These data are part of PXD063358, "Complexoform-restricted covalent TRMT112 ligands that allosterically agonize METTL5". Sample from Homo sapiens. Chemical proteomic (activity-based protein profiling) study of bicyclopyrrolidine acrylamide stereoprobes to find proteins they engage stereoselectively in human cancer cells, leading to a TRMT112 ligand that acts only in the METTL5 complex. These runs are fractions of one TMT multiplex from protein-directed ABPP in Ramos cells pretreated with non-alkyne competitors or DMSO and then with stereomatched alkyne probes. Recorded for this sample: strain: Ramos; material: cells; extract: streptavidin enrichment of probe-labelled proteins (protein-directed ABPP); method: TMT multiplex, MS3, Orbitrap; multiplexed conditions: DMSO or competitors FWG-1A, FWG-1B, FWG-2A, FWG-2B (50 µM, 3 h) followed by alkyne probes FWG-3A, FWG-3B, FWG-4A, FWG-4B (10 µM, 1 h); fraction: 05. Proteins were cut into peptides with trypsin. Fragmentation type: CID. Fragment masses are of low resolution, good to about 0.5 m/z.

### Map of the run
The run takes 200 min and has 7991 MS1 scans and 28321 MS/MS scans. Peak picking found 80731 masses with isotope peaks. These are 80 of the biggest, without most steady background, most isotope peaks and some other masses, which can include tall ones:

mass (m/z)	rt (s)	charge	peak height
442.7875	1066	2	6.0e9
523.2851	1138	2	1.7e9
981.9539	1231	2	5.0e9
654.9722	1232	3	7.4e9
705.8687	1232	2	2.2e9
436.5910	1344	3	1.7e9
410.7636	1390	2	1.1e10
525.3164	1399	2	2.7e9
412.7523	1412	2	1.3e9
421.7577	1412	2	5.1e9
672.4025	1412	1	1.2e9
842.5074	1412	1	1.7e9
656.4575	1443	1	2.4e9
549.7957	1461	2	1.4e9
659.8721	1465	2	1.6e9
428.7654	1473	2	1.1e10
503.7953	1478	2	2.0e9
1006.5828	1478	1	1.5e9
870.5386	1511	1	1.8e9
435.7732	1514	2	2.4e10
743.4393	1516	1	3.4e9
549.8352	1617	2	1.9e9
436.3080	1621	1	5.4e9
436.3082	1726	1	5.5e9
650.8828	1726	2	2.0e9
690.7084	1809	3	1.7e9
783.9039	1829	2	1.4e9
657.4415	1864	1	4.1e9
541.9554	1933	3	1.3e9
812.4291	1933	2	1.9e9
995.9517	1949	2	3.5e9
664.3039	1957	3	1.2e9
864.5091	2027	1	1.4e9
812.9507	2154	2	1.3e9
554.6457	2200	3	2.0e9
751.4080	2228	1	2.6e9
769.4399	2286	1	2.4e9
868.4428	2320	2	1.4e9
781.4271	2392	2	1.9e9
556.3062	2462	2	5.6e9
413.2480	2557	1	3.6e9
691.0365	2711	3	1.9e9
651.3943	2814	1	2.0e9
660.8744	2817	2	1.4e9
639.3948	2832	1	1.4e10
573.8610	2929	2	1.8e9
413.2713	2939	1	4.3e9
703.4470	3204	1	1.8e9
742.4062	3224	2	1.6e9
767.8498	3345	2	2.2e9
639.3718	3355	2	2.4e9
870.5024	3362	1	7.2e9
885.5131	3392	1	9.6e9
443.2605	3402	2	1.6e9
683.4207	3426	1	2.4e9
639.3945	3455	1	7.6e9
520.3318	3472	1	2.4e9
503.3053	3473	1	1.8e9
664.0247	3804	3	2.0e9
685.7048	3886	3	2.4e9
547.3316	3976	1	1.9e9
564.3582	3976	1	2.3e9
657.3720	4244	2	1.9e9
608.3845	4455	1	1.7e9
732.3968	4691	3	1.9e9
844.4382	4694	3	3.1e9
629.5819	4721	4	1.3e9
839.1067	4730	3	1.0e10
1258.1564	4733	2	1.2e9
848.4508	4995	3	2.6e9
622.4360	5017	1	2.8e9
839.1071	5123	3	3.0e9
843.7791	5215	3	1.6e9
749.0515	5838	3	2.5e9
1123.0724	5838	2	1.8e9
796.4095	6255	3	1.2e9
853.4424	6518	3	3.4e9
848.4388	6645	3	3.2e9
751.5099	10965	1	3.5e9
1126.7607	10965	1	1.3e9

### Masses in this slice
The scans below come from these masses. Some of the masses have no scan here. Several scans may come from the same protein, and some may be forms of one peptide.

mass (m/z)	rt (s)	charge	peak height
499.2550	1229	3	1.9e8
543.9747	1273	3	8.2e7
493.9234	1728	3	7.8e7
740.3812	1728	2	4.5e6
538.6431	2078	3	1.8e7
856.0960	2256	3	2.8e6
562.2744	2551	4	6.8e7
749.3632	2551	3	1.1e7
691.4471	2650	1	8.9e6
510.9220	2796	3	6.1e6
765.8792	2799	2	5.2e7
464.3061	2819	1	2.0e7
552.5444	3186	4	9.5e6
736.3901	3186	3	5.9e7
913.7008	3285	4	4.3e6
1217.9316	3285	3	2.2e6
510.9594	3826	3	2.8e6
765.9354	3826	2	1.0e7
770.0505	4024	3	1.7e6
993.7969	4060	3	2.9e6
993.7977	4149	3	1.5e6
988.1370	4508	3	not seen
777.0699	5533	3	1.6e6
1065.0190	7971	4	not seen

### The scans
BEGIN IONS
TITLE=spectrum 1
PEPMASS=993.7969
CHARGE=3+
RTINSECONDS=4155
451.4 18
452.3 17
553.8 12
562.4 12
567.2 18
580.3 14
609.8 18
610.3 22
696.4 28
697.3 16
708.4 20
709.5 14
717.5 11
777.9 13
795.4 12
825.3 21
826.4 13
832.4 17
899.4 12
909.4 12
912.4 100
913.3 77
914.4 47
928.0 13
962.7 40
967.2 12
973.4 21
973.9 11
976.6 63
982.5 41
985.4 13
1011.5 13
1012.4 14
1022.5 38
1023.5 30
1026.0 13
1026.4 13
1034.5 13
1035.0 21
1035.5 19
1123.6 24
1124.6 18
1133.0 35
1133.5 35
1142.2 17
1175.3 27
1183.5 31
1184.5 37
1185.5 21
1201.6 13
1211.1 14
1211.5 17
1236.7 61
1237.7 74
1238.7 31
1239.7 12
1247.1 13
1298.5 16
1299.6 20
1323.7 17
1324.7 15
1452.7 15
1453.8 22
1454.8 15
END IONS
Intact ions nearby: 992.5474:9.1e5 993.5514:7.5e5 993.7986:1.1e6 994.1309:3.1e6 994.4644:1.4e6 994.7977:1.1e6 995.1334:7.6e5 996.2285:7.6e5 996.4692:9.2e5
Sequences that fit:
1. [+304.2071]-FQGASNLTLSETQN[+0.9840]GDVSEETM[+15.9949]GSR	highly likely
Fragment assignments: 912.4 is y8, 1236.7 is b9, 1022.5 is b7, 1133.5 is b19-18^2, 1183.5 is y11, 1023.5 is b7 iso1, 696.4 is y6, 1123.6 is b8, 825.3 is y7, 1035.0 is b17^2, 708.4 is b4, 567.2 is y5, 1124.6 is b8 iso1, 832.4 is b13-18^2, 1323.7 is b10, 1298.5 is y12, 697.3 is y6 iso1, 1452.7 is b11, 1324.7 is b10 iso1, 580.3 is b2, 826.4 is y7 iso1, 1011.5 is y9, 562.4 is b2-18, 899.4 is b14^2, 909.4 is b6, 795.4 is b5

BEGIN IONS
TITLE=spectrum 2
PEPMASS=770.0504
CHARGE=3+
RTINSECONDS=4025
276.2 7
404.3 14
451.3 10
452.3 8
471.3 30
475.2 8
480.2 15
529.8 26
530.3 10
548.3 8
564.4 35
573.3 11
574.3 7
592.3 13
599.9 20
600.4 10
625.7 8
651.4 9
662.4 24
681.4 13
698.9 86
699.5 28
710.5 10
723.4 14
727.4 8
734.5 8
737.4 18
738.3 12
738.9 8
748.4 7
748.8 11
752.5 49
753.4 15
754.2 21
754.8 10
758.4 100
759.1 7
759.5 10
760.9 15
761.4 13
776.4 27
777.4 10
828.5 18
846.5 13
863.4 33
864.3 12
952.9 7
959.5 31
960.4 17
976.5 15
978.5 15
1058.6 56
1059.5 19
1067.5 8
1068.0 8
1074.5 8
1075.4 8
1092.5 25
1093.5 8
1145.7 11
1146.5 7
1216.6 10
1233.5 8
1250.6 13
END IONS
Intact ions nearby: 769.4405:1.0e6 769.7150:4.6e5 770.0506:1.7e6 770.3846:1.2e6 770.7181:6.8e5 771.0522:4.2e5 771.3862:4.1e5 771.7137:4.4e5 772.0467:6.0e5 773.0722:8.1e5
Sequences that fit:
1. [+304.2071]-ELDPSLVSANDSPSGMQTR	almost certain
Fragment assignments: 758.4 is y7-18 or b12-18^2, 1058.6 is b7, 863.4 is y8, 959.5 is b6, 776.4 is y7, 1092.5 is y10, 662.4 is b3, 599.9 is b9-18^2, 1059.5 is b7 iso1, 828.5 is b5-18, 960.4 is b6 iso1, 978.5 is y9, 404.3 is y3, 846.5 is b5, 592.3 is y5, 1250.6 is y12, 864.3 is y8 iso1, 1145.7 is b8, 777.4 is y7 iso1, 1216.6 is b9, 1074.5 is y10-18, 625.7 is y12^2, 1093.5 is y10 iso1, 1067.5 is b18^2, 1233.5 is y12-17, 276.2 is y2, 952.9 is b16^2

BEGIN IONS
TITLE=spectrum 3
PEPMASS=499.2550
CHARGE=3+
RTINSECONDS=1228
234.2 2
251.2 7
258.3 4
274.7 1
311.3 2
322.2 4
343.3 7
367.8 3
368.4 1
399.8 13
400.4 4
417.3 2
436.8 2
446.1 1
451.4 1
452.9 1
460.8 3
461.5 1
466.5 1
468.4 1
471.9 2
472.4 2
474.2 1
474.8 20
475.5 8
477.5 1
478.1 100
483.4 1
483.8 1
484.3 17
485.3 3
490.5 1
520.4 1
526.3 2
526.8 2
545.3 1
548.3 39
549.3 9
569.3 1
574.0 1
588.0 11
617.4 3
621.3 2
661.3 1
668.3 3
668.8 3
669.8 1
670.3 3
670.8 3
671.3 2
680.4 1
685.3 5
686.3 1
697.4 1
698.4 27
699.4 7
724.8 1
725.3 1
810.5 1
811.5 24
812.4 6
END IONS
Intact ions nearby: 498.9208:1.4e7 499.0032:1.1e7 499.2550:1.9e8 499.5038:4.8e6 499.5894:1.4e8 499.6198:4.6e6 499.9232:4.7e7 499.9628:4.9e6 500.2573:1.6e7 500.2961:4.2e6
Sequences that fit:
1. [+304.2071]-YTEIHPEM[+15.9949]R	almost certain
Fragment assignments: 548.3 is y4, 698.4 is b3, 811.5 is b4, 474.8 is b5^2, 399.8 is y6^2, 588.0 is b7^2, 549.3 is y4 iso1, 343.3 is y5^2, 699.4 is b3 iso1, 812.4 is b4 iso1, 685.3 is y5, 322.2 is y2, 668.3 is y5-17, 686.3 is y5 iso1

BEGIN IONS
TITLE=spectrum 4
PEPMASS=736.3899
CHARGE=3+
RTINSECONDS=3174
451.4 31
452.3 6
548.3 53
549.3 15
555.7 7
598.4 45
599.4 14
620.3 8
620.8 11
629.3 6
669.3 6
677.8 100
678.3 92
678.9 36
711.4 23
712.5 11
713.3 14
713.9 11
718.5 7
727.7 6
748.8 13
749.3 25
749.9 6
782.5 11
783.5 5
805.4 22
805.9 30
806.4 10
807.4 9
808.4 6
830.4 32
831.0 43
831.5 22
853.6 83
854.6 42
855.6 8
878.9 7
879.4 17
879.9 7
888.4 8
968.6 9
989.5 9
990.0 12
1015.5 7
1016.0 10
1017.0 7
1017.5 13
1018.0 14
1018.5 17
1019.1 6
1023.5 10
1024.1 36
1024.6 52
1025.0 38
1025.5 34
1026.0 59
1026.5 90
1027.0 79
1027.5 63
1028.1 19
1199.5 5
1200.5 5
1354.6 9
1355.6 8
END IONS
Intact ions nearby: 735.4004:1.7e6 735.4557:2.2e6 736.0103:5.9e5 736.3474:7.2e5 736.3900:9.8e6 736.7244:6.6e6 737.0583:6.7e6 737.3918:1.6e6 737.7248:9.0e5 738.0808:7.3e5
Sequences that fit:
1. [+304.2071]-QDYNREEDAALFK[+304.2071]	almost certain
Fragment assignments: 677.8 is b8^2, 853.6 is y5, 548.3 is b2, 598.4 is y2, 854.6 is y5 iso1, 830.4 is y11^2, 451.4 is y1, 711.4 is b3 or y3, 805.4 is b11^2, 599.4 is y2 iso1, 713.3 is b9^2, 748.8 is b10^2 or y10^2, 782.5 is y4, 620.8 is b7^2, 968.6 is y6, 1354.6 is b8, 888.4 is y12^2, 1355.6 is b8 iso1, 555.7 is b6^2, 452.3 is y1 iso1, 783.5 is y4 iso1

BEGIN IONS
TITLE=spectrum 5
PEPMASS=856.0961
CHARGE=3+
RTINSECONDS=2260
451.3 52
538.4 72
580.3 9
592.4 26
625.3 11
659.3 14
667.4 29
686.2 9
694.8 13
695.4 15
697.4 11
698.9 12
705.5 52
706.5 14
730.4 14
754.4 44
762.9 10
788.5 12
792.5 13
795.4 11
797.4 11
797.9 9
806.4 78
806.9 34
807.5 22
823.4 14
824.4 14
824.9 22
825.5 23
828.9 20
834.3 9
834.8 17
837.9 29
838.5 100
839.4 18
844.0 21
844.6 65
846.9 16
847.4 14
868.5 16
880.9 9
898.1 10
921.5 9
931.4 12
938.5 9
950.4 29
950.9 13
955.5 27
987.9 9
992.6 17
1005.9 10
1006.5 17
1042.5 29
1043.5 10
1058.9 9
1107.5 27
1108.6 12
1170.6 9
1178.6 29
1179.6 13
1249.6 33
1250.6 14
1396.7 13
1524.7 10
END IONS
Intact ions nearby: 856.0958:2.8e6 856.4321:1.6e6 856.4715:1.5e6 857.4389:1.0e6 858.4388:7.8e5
Sequences that fit:
1. [+304.2071]-STVLTN[+0.9840]GEAAM[+15.9949]QSSNSESK[+304.2071]	highly likely
Fragment assignments: 538.4 is y2, 705.5 is b4, 451.3 is y1, 754.4 is y4, 806.9 is b13^2, 1249.6 is b10, 950.4 is b16^2, 1042.5 is y7, 1178.6 is b9, 667.4 is y3, 1107.5 is b8, 955.5 is y6, 592.4 is b3, 868.5 is y5, 659.3 is y9^2, 706.5 is b4 iso1, 730.4 is y11^2, 823.4 is y13^2, 1250.6 is b10 iso1, 1396.7 is b11, 1179.6 is b9 iso1, 694.8 is y10^2, 788.5 is b5-18, 698.9 is b11^2, 931.4 is y15^2, 1108.6 is b8 iso1, 625.3 is b10^2, 898.1 is b15-18^2, 1043.5 is y7 iso1, 762.9 is b12^2, 1524.7 is b12, 938.5 is y6-17, 1170.6 is y8, 921.5 is b6, 880.9 is y14^2, 987.9 is y16^2

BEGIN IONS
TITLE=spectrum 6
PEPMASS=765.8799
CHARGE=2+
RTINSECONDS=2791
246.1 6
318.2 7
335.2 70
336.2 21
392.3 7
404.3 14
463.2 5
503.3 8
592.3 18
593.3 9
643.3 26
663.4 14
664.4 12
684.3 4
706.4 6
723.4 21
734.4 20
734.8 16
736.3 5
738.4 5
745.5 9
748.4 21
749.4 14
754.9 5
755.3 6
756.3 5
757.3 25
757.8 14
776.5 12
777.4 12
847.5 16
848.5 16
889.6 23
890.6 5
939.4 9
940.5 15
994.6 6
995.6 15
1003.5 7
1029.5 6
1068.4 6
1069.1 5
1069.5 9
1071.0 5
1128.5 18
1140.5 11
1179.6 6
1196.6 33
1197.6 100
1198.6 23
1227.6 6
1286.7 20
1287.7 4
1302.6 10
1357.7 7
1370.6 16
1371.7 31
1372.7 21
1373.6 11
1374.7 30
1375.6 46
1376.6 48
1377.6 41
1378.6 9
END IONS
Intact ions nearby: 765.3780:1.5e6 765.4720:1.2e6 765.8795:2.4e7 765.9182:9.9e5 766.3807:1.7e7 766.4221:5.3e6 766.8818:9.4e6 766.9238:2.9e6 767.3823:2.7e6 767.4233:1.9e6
Sequences that fit:
1. [+304.2071]-SAEALAFSDC[+57.0215]R	almost certain
Fragment assignments: 335.2 is y2, 1196.6 is b9, 592.3 is b3, 847.5 is b6, 663.4 is b4, 776.5 is b5, 939.4 is y8, 593.3 is b3 iso1, 392.3 is b1, 318.2 is y2-17, 1068.4 is y9, 1179.6 is b9-17, 994.6 is b7, 755.3 is y6, 738.4 is y6-17, 463.2 is b2, 684.3 is y5

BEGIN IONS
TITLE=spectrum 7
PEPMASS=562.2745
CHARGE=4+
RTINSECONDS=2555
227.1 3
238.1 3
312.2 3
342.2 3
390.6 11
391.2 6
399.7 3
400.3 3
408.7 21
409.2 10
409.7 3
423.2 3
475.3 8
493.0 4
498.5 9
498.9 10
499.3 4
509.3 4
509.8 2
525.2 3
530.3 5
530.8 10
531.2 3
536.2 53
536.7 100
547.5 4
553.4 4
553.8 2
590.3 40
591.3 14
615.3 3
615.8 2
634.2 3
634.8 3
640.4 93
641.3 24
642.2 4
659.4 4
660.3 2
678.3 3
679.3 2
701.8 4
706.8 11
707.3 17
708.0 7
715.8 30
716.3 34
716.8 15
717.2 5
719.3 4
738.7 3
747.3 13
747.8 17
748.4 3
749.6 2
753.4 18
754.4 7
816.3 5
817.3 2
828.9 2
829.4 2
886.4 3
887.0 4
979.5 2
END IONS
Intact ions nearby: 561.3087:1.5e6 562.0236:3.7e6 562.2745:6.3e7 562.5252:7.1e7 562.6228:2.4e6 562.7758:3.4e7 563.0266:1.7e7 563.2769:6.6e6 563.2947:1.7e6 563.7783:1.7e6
Sequences that fit:
1. [+304.2071]-GYDLPEHISNPEDYHR	almost certain
Fragment assignments: 536.7 is y13^3, 640.4 is b3, 590.3 is y4, 716.3 is b10^2, 641.3 is b3 iso1, 408.7 is y6^2, 753.4 is b4, 591.3 is y4 iso1, 747.3 is y12^2, 706.8 is b10-18^2, 498.9 is y12^3, 475.3 is y3, 754.4 is b4 iso1, 816.3 is y6, 719.3 is y5, 509.3 is y8^2, 615.3 is b8^2, 886.4 is b13^2, 525.2 is b2, 312.2 is y2, 979.5 is b6, 817.3 is y6 iso1

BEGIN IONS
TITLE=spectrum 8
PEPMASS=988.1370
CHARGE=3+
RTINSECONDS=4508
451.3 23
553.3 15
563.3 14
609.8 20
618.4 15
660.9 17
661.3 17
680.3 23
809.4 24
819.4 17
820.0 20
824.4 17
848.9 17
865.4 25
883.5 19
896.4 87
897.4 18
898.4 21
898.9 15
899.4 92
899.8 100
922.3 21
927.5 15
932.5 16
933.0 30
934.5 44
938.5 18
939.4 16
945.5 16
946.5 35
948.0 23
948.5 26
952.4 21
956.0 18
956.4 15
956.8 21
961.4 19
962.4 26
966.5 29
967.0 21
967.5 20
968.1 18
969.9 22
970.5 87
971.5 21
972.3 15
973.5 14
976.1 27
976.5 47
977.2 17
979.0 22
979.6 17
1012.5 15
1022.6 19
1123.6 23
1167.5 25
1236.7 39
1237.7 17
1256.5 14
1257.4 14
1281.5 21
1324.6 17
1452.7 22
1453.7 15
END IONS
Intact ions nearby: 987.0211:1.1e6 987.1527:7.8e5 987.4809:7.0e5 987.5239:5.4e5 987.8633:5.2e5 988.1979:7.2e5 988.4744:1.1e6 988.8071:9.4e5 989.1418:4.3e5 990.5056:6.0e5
Against scan 1, the neutral mass is about 16.98 Da lighter. The peaks in common include that scan's b7, b8, b9 and b11. Moved by the same mass: scan 1's y12 to 1281.5.
Sequences that fit:
1. [+304.2071]-FQGASNLTLSETQNGDVSEETMGSR	highly likely
Fragment assignments: 896.4 is y8, 1236.7 is b9, 1167.5 is y11, 809.4 is y7, 680.3 is y6, 1123.6 is b8, 1452.7 is b11, 1281.5 is y12, 898.4 is b14^2, 1022.6 is b7, 897.4 is y8 iso1, 1237.7 is b9 iso1, 1453.7 is b11 iso1

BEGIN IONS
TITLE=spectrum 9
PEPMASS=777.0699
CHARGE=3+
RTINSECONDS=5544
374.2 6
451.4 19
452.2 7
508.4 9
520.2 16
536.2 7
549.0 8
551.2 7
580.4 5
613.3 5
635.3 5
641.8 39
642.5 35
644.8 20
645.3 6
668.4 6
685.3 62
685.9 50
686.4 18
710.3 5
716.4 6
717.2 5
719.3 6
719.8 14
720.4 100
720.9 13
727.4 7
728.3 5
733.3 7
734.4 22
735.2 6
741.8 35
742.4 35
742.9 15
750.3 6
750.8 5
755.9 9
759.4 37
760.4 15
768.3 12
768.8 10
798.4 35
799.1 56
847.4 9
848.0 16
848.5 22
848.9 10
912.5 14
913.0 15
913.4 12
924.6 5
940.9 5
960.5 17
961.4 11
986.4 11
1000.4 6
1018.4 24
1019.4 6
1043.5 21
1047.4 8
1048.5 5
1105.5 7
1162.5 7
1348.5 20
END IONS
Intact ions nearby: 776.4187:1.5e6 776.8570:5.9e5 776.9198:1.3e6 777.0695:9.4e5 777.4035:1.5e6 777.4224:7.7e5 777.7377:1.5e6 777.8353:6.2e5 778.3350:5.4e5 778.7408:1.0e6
Sequences that fit:
1. FDGGEEVLISGEFNDLRK[+304.2071]	almost certain
Fragment assignments: 720.4 is y3, 685.3 is y9^2, 641.8 is y8^2, 742.4 is y10^2, 798.4 is y11^2, 848.5 is y12^2, 734.4 is b7, 451.4 is y1, 960.5 is b9, 913.0 is y13^2, 961.4 is b9 iso1, 847.4 is b8, 549.0 is y6^2, 1047.4 is b10, 452.2 is y1 iso1, 735.2 is b7 iso1, 716.4 is b7-18, 613.3 is y7^2, 1048.5 is b10 iso1, 635.3 is b6

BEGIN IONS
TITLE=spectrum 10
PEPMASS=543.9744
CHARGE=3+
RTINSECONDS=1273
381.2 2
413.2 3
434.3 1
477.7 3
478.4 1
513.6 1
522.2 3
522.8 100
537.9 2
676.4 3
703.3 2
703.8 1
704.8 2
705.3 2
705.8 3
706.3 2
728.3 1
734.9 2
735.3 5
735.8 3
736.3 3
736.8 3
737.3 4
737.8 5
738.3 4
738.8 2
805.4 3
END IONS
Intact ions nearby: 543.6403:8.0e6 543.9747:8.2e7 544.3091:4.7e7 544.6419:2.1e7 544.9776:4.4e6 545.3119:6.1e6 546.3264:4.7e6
Sequences that fit:
1. [+304.2071]-EIEEAM[+15.9949]K[+304.2071]R	highly likely
Fragment assignments: 413.2 is y4^2, 477.7 is y5^2, 676.4 is b3, 805.4 is b4

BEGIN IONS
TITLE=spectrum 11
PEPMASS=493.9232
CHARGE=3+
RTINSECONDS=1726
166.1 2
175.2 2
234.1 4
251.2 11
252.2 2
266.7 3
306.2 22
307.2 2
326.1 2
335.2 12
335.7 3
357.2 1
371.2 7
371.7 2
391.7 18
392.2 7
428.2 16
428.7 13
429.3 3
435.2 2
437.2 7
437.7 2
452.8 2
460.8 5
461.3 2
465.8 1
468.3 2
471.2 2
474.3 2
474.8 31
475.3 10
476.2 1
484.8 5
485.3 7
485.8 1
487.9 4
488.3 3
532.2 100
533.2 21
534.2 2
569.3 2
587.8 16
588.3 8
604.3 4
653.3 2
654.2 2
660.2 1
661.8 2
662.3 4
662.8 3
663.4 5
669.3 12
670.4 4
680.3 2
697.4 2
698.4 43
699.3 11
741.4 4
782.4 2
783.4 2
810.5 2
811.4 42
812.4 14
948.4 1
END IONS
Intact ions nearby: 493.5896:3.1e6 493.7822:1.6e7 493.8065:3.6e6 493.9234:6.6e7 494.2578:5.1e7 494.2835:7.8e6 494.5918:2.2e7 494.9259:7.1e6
Compared with scan 3, this peptide measures about 16.00 Da lighter. The peaks in common include scan 3's b3, b4, b5^2 and b7^2. Moved by the same mass, divided by the ion's charge: that scan's y2 to 306.2, y4 to 532.2, y5 to 669.3, y5^2 to 335.2, y6^2 to 391.7.
Sequences that fit:
1. [+304.2071]-YTEIHPEMR	almost certain
Fragment assignments: 532.2 is y4, 698.4 is b3, 811.4 is b4, 474.8 is b5^2, 306.2 is y2, 533.2 is y4 iso1, 391.7 is y6^2, 587.8 is b7^2, 812.4 is b4 iso1, 669.3 is y5, 335.2 is y5^2, 699.3 is b3 iso1, 266.7 is y4^2, 653.3 is b8^2, 569.3 is b2, 326.1 is y5-18^2, 782.4 is y6

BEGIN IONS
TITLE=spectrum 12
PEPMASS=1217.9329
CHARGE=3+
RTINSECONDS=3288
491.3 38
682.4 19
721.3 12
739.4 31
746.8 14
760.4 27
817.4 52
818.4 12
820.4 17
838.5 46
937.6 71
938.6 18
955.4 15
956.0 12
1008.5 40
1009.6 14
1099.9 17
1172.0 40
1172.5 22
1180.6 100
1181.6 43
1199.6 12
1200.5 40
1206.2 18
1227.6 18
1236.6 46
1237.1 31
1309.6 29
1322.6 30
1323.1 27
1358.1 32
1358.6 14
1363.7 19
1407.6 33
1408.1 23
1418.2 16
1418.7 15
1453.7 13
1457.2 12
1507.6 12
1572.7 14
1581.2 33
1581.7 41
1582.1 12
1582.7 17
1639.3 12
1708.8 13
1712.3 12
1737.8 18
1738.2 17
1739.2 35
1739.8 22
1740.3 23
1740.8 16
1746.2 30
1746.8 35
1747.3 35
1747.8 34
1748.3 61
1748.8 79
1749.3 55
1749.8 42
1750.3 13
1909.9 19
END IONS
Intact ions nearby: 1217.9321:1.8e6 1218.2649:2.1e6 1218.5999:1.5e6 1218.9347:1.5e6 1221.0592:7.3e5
Sequences that fit:
1. [+304.2071]-ADFTVVAGDEGSSTTGGSSEENK[+304.2071]GPSGSAVSR	almost certain
Fragment assignments: 1180.6 is b9, 937.6 is b6, 817.4 is y9, 1236.6 is y23^2, 838.5 is b5, 1181.6 is b9 iso1, 1581.7 is y30^2, 1172.0 is y22^2, 1008.5 is b7, 491.3 is b2, 1739.2 is b31^2, 1407.6 is y27^2, 1358.1 is y26^2, 739.4 is b4, 1322.6 is y25^2, 1309.6 is b10, 760.4 is y8, 682.4 is y11^2, 1363.7 is y11, 1909.9 is y17, 1227.6 is y23-18^2, 938.6 is b6 iso1, 820.4 is b5-18, 1099.9 is y20^2, 1418.2 is b23^2, 955.4 is y17^2, 1009.6 is b7 iso1, 746.8 is y12^2, 1572.7 is y30-17^2 or y30-18^2, 1453.7 is b12, 1708.8 is y14, 1639.3 is y31^2, 818.4 is y9 iso1, 721.3 is b4-18, 1457.2 is y28^2, 1507.6 is y29^2

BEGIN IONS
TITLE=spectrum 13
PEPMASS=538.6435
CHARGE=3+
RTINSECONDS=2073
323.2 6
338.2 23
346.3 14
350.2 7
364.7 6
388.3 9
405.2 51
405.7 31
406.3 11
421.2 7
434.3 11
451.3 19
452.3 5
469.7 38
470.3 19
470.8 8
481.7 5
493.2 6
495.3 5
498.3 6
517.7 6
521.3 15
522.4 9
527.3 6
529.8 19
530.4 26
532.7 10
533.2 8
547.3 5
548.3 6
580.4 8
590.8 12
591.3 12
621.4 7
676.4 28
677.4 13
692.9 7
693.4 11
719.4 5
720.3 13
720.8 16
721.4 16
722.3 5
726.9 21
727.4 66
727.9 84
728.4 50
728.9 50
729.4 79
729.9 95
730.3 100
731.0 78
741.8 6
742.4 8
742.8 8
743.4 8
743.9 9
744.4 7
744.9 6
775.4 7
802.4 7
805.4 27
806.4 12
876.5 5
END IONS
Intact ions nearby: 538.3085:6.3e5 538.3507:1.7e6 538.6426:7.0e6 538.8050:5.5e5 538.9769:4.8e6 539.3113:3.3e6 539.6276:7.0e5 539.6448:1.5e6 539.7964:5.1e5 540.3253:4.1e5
Relative to scan 10, the neutral mass is about 15.99 Da lighter. Shared peaks include that scan's b3 and b4. Moved by the same mass, divided by the ion's charge: that scan's y4^2 to 405.2, y5^2 to 469.7.
Sequences that fit:
1. [+304.2071]-EIEEAMK[+304.2071]R	highly likely
Fragment assignments: 405.2 is y4^2, 469.7 is y5^2, 676.4 is b3, 805.4 is b4, 720.8 is b7^2, 721.4 is y3-17, 677.4 is b3 iso1, 590.8 is y7^2, 806.4 is b4 iso1, 434.3 is b1, 532.7 is precursor-18^3, 722.3 is y3-17 iso1, 876.5 is b5, 547.3 is b2

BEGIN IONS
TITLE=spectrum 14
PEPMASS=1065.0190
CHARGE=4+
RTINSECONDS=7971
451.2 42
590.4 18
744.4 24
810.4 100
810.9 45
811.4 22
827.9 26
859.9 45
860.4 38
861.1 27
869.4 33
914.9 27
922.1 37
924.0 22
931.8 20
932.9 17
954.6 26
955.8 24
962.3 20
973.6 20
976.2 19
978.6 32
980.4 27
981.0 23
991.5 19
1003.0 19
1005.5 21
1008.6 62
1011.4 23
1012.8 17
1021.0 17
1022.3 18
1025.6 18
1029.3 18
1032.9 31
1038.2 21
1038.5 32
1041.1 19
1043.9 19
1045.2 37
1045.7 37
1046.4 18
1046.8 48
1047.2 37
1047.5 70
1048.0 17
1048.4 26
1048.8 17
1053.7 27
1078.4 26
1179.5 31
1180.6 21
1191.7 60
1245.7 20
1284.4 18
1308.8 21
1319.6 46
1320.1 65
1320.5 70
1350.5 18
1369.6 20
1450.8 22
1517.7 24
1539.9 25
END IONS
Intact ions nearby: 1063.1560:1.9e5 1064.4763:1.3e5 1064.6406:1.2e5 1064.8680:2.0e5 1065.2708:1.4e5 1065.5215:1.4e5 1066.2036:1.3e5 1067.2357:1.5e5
Sequences that fit:
1. [+304.2071]-QDESNTVIC[+57.0215]QDSTVTSDLLQVPDDLPNVC[+57.0215]EEK[+304.2071]	highly likely
Fragment assignments: 810.4 is y11^2, 1320.1 is b21^2, 1191.7 is b8, 859.9 is y12^2, 451.2 is y1, 869.4 is y4, 1179.5 is y7, 1078.4 is b7, 1539.9 is b25^2, 924.0 is y13^2, 1180.6 is y7 iso1, 962.3 is b6-17, 590.4 is y7^2

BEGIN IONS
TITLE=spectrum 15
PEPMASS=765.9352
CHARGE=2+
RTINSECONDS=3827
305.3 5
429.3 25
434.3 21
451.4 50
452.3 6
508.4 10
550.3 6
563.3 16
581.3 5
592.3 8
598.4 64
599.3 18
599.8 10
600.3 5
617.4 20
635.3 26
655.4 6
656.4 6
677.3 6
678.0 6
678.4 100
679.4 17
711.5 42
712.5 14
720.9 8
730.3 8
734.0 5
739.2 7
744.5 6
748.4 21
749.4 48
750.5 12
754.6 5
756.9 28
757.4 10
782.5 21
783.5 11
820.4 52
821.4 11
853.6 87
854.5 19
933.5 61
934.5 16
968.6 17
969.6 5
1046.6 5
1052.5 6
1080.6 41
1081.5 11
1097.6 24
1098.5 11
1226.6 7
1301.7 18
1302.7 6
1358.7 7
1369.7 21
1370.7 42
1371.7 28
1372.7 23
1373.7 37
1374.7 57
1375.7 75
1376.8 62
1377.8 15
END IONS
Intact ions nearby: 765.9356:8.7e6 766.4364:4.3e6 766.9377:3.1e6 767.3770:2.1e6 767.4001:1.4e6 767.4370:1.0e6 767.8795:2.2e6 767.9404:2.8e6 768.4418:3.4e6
Against scan 4, the neutral mass is about 676.29 Da lighter. Recurring here: that scan's y1, y2, y4, y5 and y6. Moved by the same mass: that scan's b8 to 678.4 (b3 here).
Sequences that fit:
1. [+304.2071]-EEDAALFK[+304.2071]	almost certain
Fragment assignments: 678.4 is b3, 853.6 is y5, 598.4 is y2, 933.5 is b6, 820.4 is b5, 451.4 is y1, 749.4 is b4, 711.5 is y3, 1080.6 is b7, 756.9 is precursor-18^2, 1097.6 is y7, 782.5 is y4, 434.3 is b1, 854.5 is y5 iso1, 599.3 is y2 iso1, 968.6 is y6, 679.4 is b3 iso1, 563.3 is b2, 934.5 is b6 iso1, 712.5 is y3 iso1, 750.5 is b4 iso1, 1098.5 is y7 iso1, 821.4 is b5 iso1, 783.5 is y4 iso1, 1081.5 is b7 iso1, 452.3 is y1 iso1, 1052.5 is a7, 969.6 is y6 iso1

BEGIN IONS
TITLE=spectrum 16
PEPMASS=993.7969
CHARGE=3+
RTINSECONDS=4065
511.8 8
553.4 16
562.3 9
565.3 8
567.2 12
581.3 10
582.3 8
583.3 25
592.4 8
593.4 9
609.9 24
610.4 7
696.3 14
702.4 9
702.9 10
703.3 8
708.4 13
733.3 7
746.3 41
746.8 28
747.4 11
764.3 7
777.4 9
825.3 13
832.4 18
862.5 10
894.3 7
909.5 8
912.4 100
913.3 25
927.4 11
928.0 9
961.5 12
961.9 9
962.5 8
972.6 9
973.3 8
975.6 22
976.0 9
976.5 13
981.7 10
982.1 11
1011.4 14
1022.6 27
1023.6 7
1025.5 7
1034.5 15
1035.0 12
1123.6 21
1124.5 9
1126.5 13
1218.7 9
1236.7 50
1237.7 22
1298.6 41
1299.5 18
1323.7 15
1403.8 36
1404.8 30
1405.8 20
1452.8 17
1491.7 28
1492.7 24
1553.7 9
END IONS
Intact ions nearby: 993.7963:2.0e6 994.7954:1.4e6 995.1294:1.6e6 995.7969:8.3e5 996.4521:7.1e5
Same precursor as scan 1. The peaks in common include that scan's b10, b11, y5, y6, y7, y8, y9 and y12.
Sequences that fit:
1. [+304.2071]-FQGASNLTLSETQN[+0.9840]GDVSEETM[+15.9949]GSR	highly likely
Fragment assignments: 912.4 is y8, 1236.7 is b9, 1298.6 is y12, 1022.6 is b7, 913.3 is y8 iso1, 1237.7 is b9 iso1, 1123.6 is b8, 1299.5 is y12 iso1, 1452.8 is b11, 1034.5 is b17^2, 1323.7 is b10, 696.3 is y6, 1011.4 is y9, 708.4 is b4, 825.3 is y7, 1126.5 is y10, 567.2 is y5, 927.4 is b15^2, 777.4 is b5-18 or b12^2, 976.0 is b16-18^2, 562.3 is b2-18 or b8^2, 1124.5 is b8 iso1, 1218.7 is b9-18, 1553.7 is b12, 592.4 is y11^2, 909.5 is b6, 1023.6 is b7 iso1, 894.3 is y8-18, 764.3 is y14^2, 1025.5 is b17-18^2

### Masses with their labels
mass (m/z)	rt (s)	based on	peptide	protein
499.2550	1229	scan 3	[+304.2071]-YTEIHPEM[+15.9949]R	CD38
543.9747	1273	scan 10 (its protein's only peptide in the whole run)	[+304.2071]-EIEEAM[+15.9949]K[+304.2071]R	SRSF11 (rests on one peptide)
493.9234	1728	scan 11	[+304.2071]-YTEIHPEMR	CD38
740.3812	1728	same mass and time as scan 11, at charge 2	[+304.2071]-YTEIHPEMR	CD38
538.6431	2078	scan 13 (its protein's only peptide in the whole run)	[+304.2071]-EIEEAMK[+304.2071]R	SRSF11 (rests on one peptide)
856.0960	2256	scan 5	[+304.2071]-STVLTN[+0.9840]GEAAM[+15.9949]QSSNSESK[+304.2071]	DDX18
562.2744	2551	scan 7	[+304.2071]-GYDLPEHISNPEDYHR	IRF4
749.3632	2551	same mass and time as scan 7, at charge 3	[+304.2071]-GYDLPEHISNPEDYHR	IRF4
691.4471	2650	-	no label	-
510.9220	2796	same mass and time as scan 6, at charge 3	[+304.2071]-SAEALAFSDC[+57.0215]R	IRF4
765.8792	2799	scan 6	[+304.2071]-SAEALAFSDC[+57.0215]R	IRF4
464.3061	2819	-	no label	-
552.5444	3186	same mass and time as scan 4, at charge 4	[+304.2071]-QDYNREEDAALFK[+304.2071]	IRF4
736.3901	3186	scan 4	[+304.2071]-QDYNREEDAALFK[+304.2071]	IRF4
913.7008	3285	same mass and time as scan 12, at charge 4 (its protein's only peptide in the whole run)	[+304.2071]-ADFTVVAGDEGSSTTGGSSEENK[+304.2071]GPSGSAVSR	LIG3 (rests on one peptide)
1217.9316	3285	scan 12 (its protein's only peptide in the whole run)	[+304.2071]-ADFTVVAGDEGSSTTGGSSEENK[+304.2071]GPSGSAVSR	LIG3 (rests on one peptide)
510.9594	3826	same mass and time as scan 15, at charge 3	[+304.2071]-EEDAALFK[+304.2071]	IRF4
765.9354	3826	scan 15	[+304.2071]-EEDAALFK[+304.2071]	IRF4
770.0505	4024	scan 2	[+304.2071]-ELDPSLVSANDSPSGMQTR	RIF1
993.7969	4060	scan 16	[+304.2071]-FQGASNLTLSETQN[+0.9840]GDVSEETM[+15.9949]GSR	DDX18
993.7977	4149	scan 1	[+304.2071]-FQGASNLTLSETQN[+0.9840]GDVSEETM[+15.9949]GSR	DDX18
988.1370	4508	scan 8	[+304.2071]-FQGASNLTLSETQNGDVSEETMGSR	DDX18
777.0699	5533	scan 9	FDGGEEVLISGEFNDLRK[+304.2071]	DECR1
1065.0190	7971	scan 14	[+304.2071]-QDESNTVIC[+57.0215]QDSTVTSDLLQVPDDLPNVC[+57.0215]EEK[+304.2071]	RIF1

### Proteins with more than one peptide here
- Scans 1, 5, 8 and 16: 2 peptides of ATP-dependent RNA helicase DDX18 (DDX18, Q9NVP1). These scans cover residues 27-51 and 90-108 of its 670 residues.
- Scans 2 and 14: 2 peptides of Telomere-associated protein RIF1 (RIF1, Q5UIP0). These scans cover residues 1622-1653 and 2150-2168 of its 2472 residues.
- Scans 4, 6, 7 and 15: 4 peptides of Interferon regulatory factor 4 (IRF4, Q15306). These scans cover residues 60-72, 241-251 and 427-442 of its 451 residues.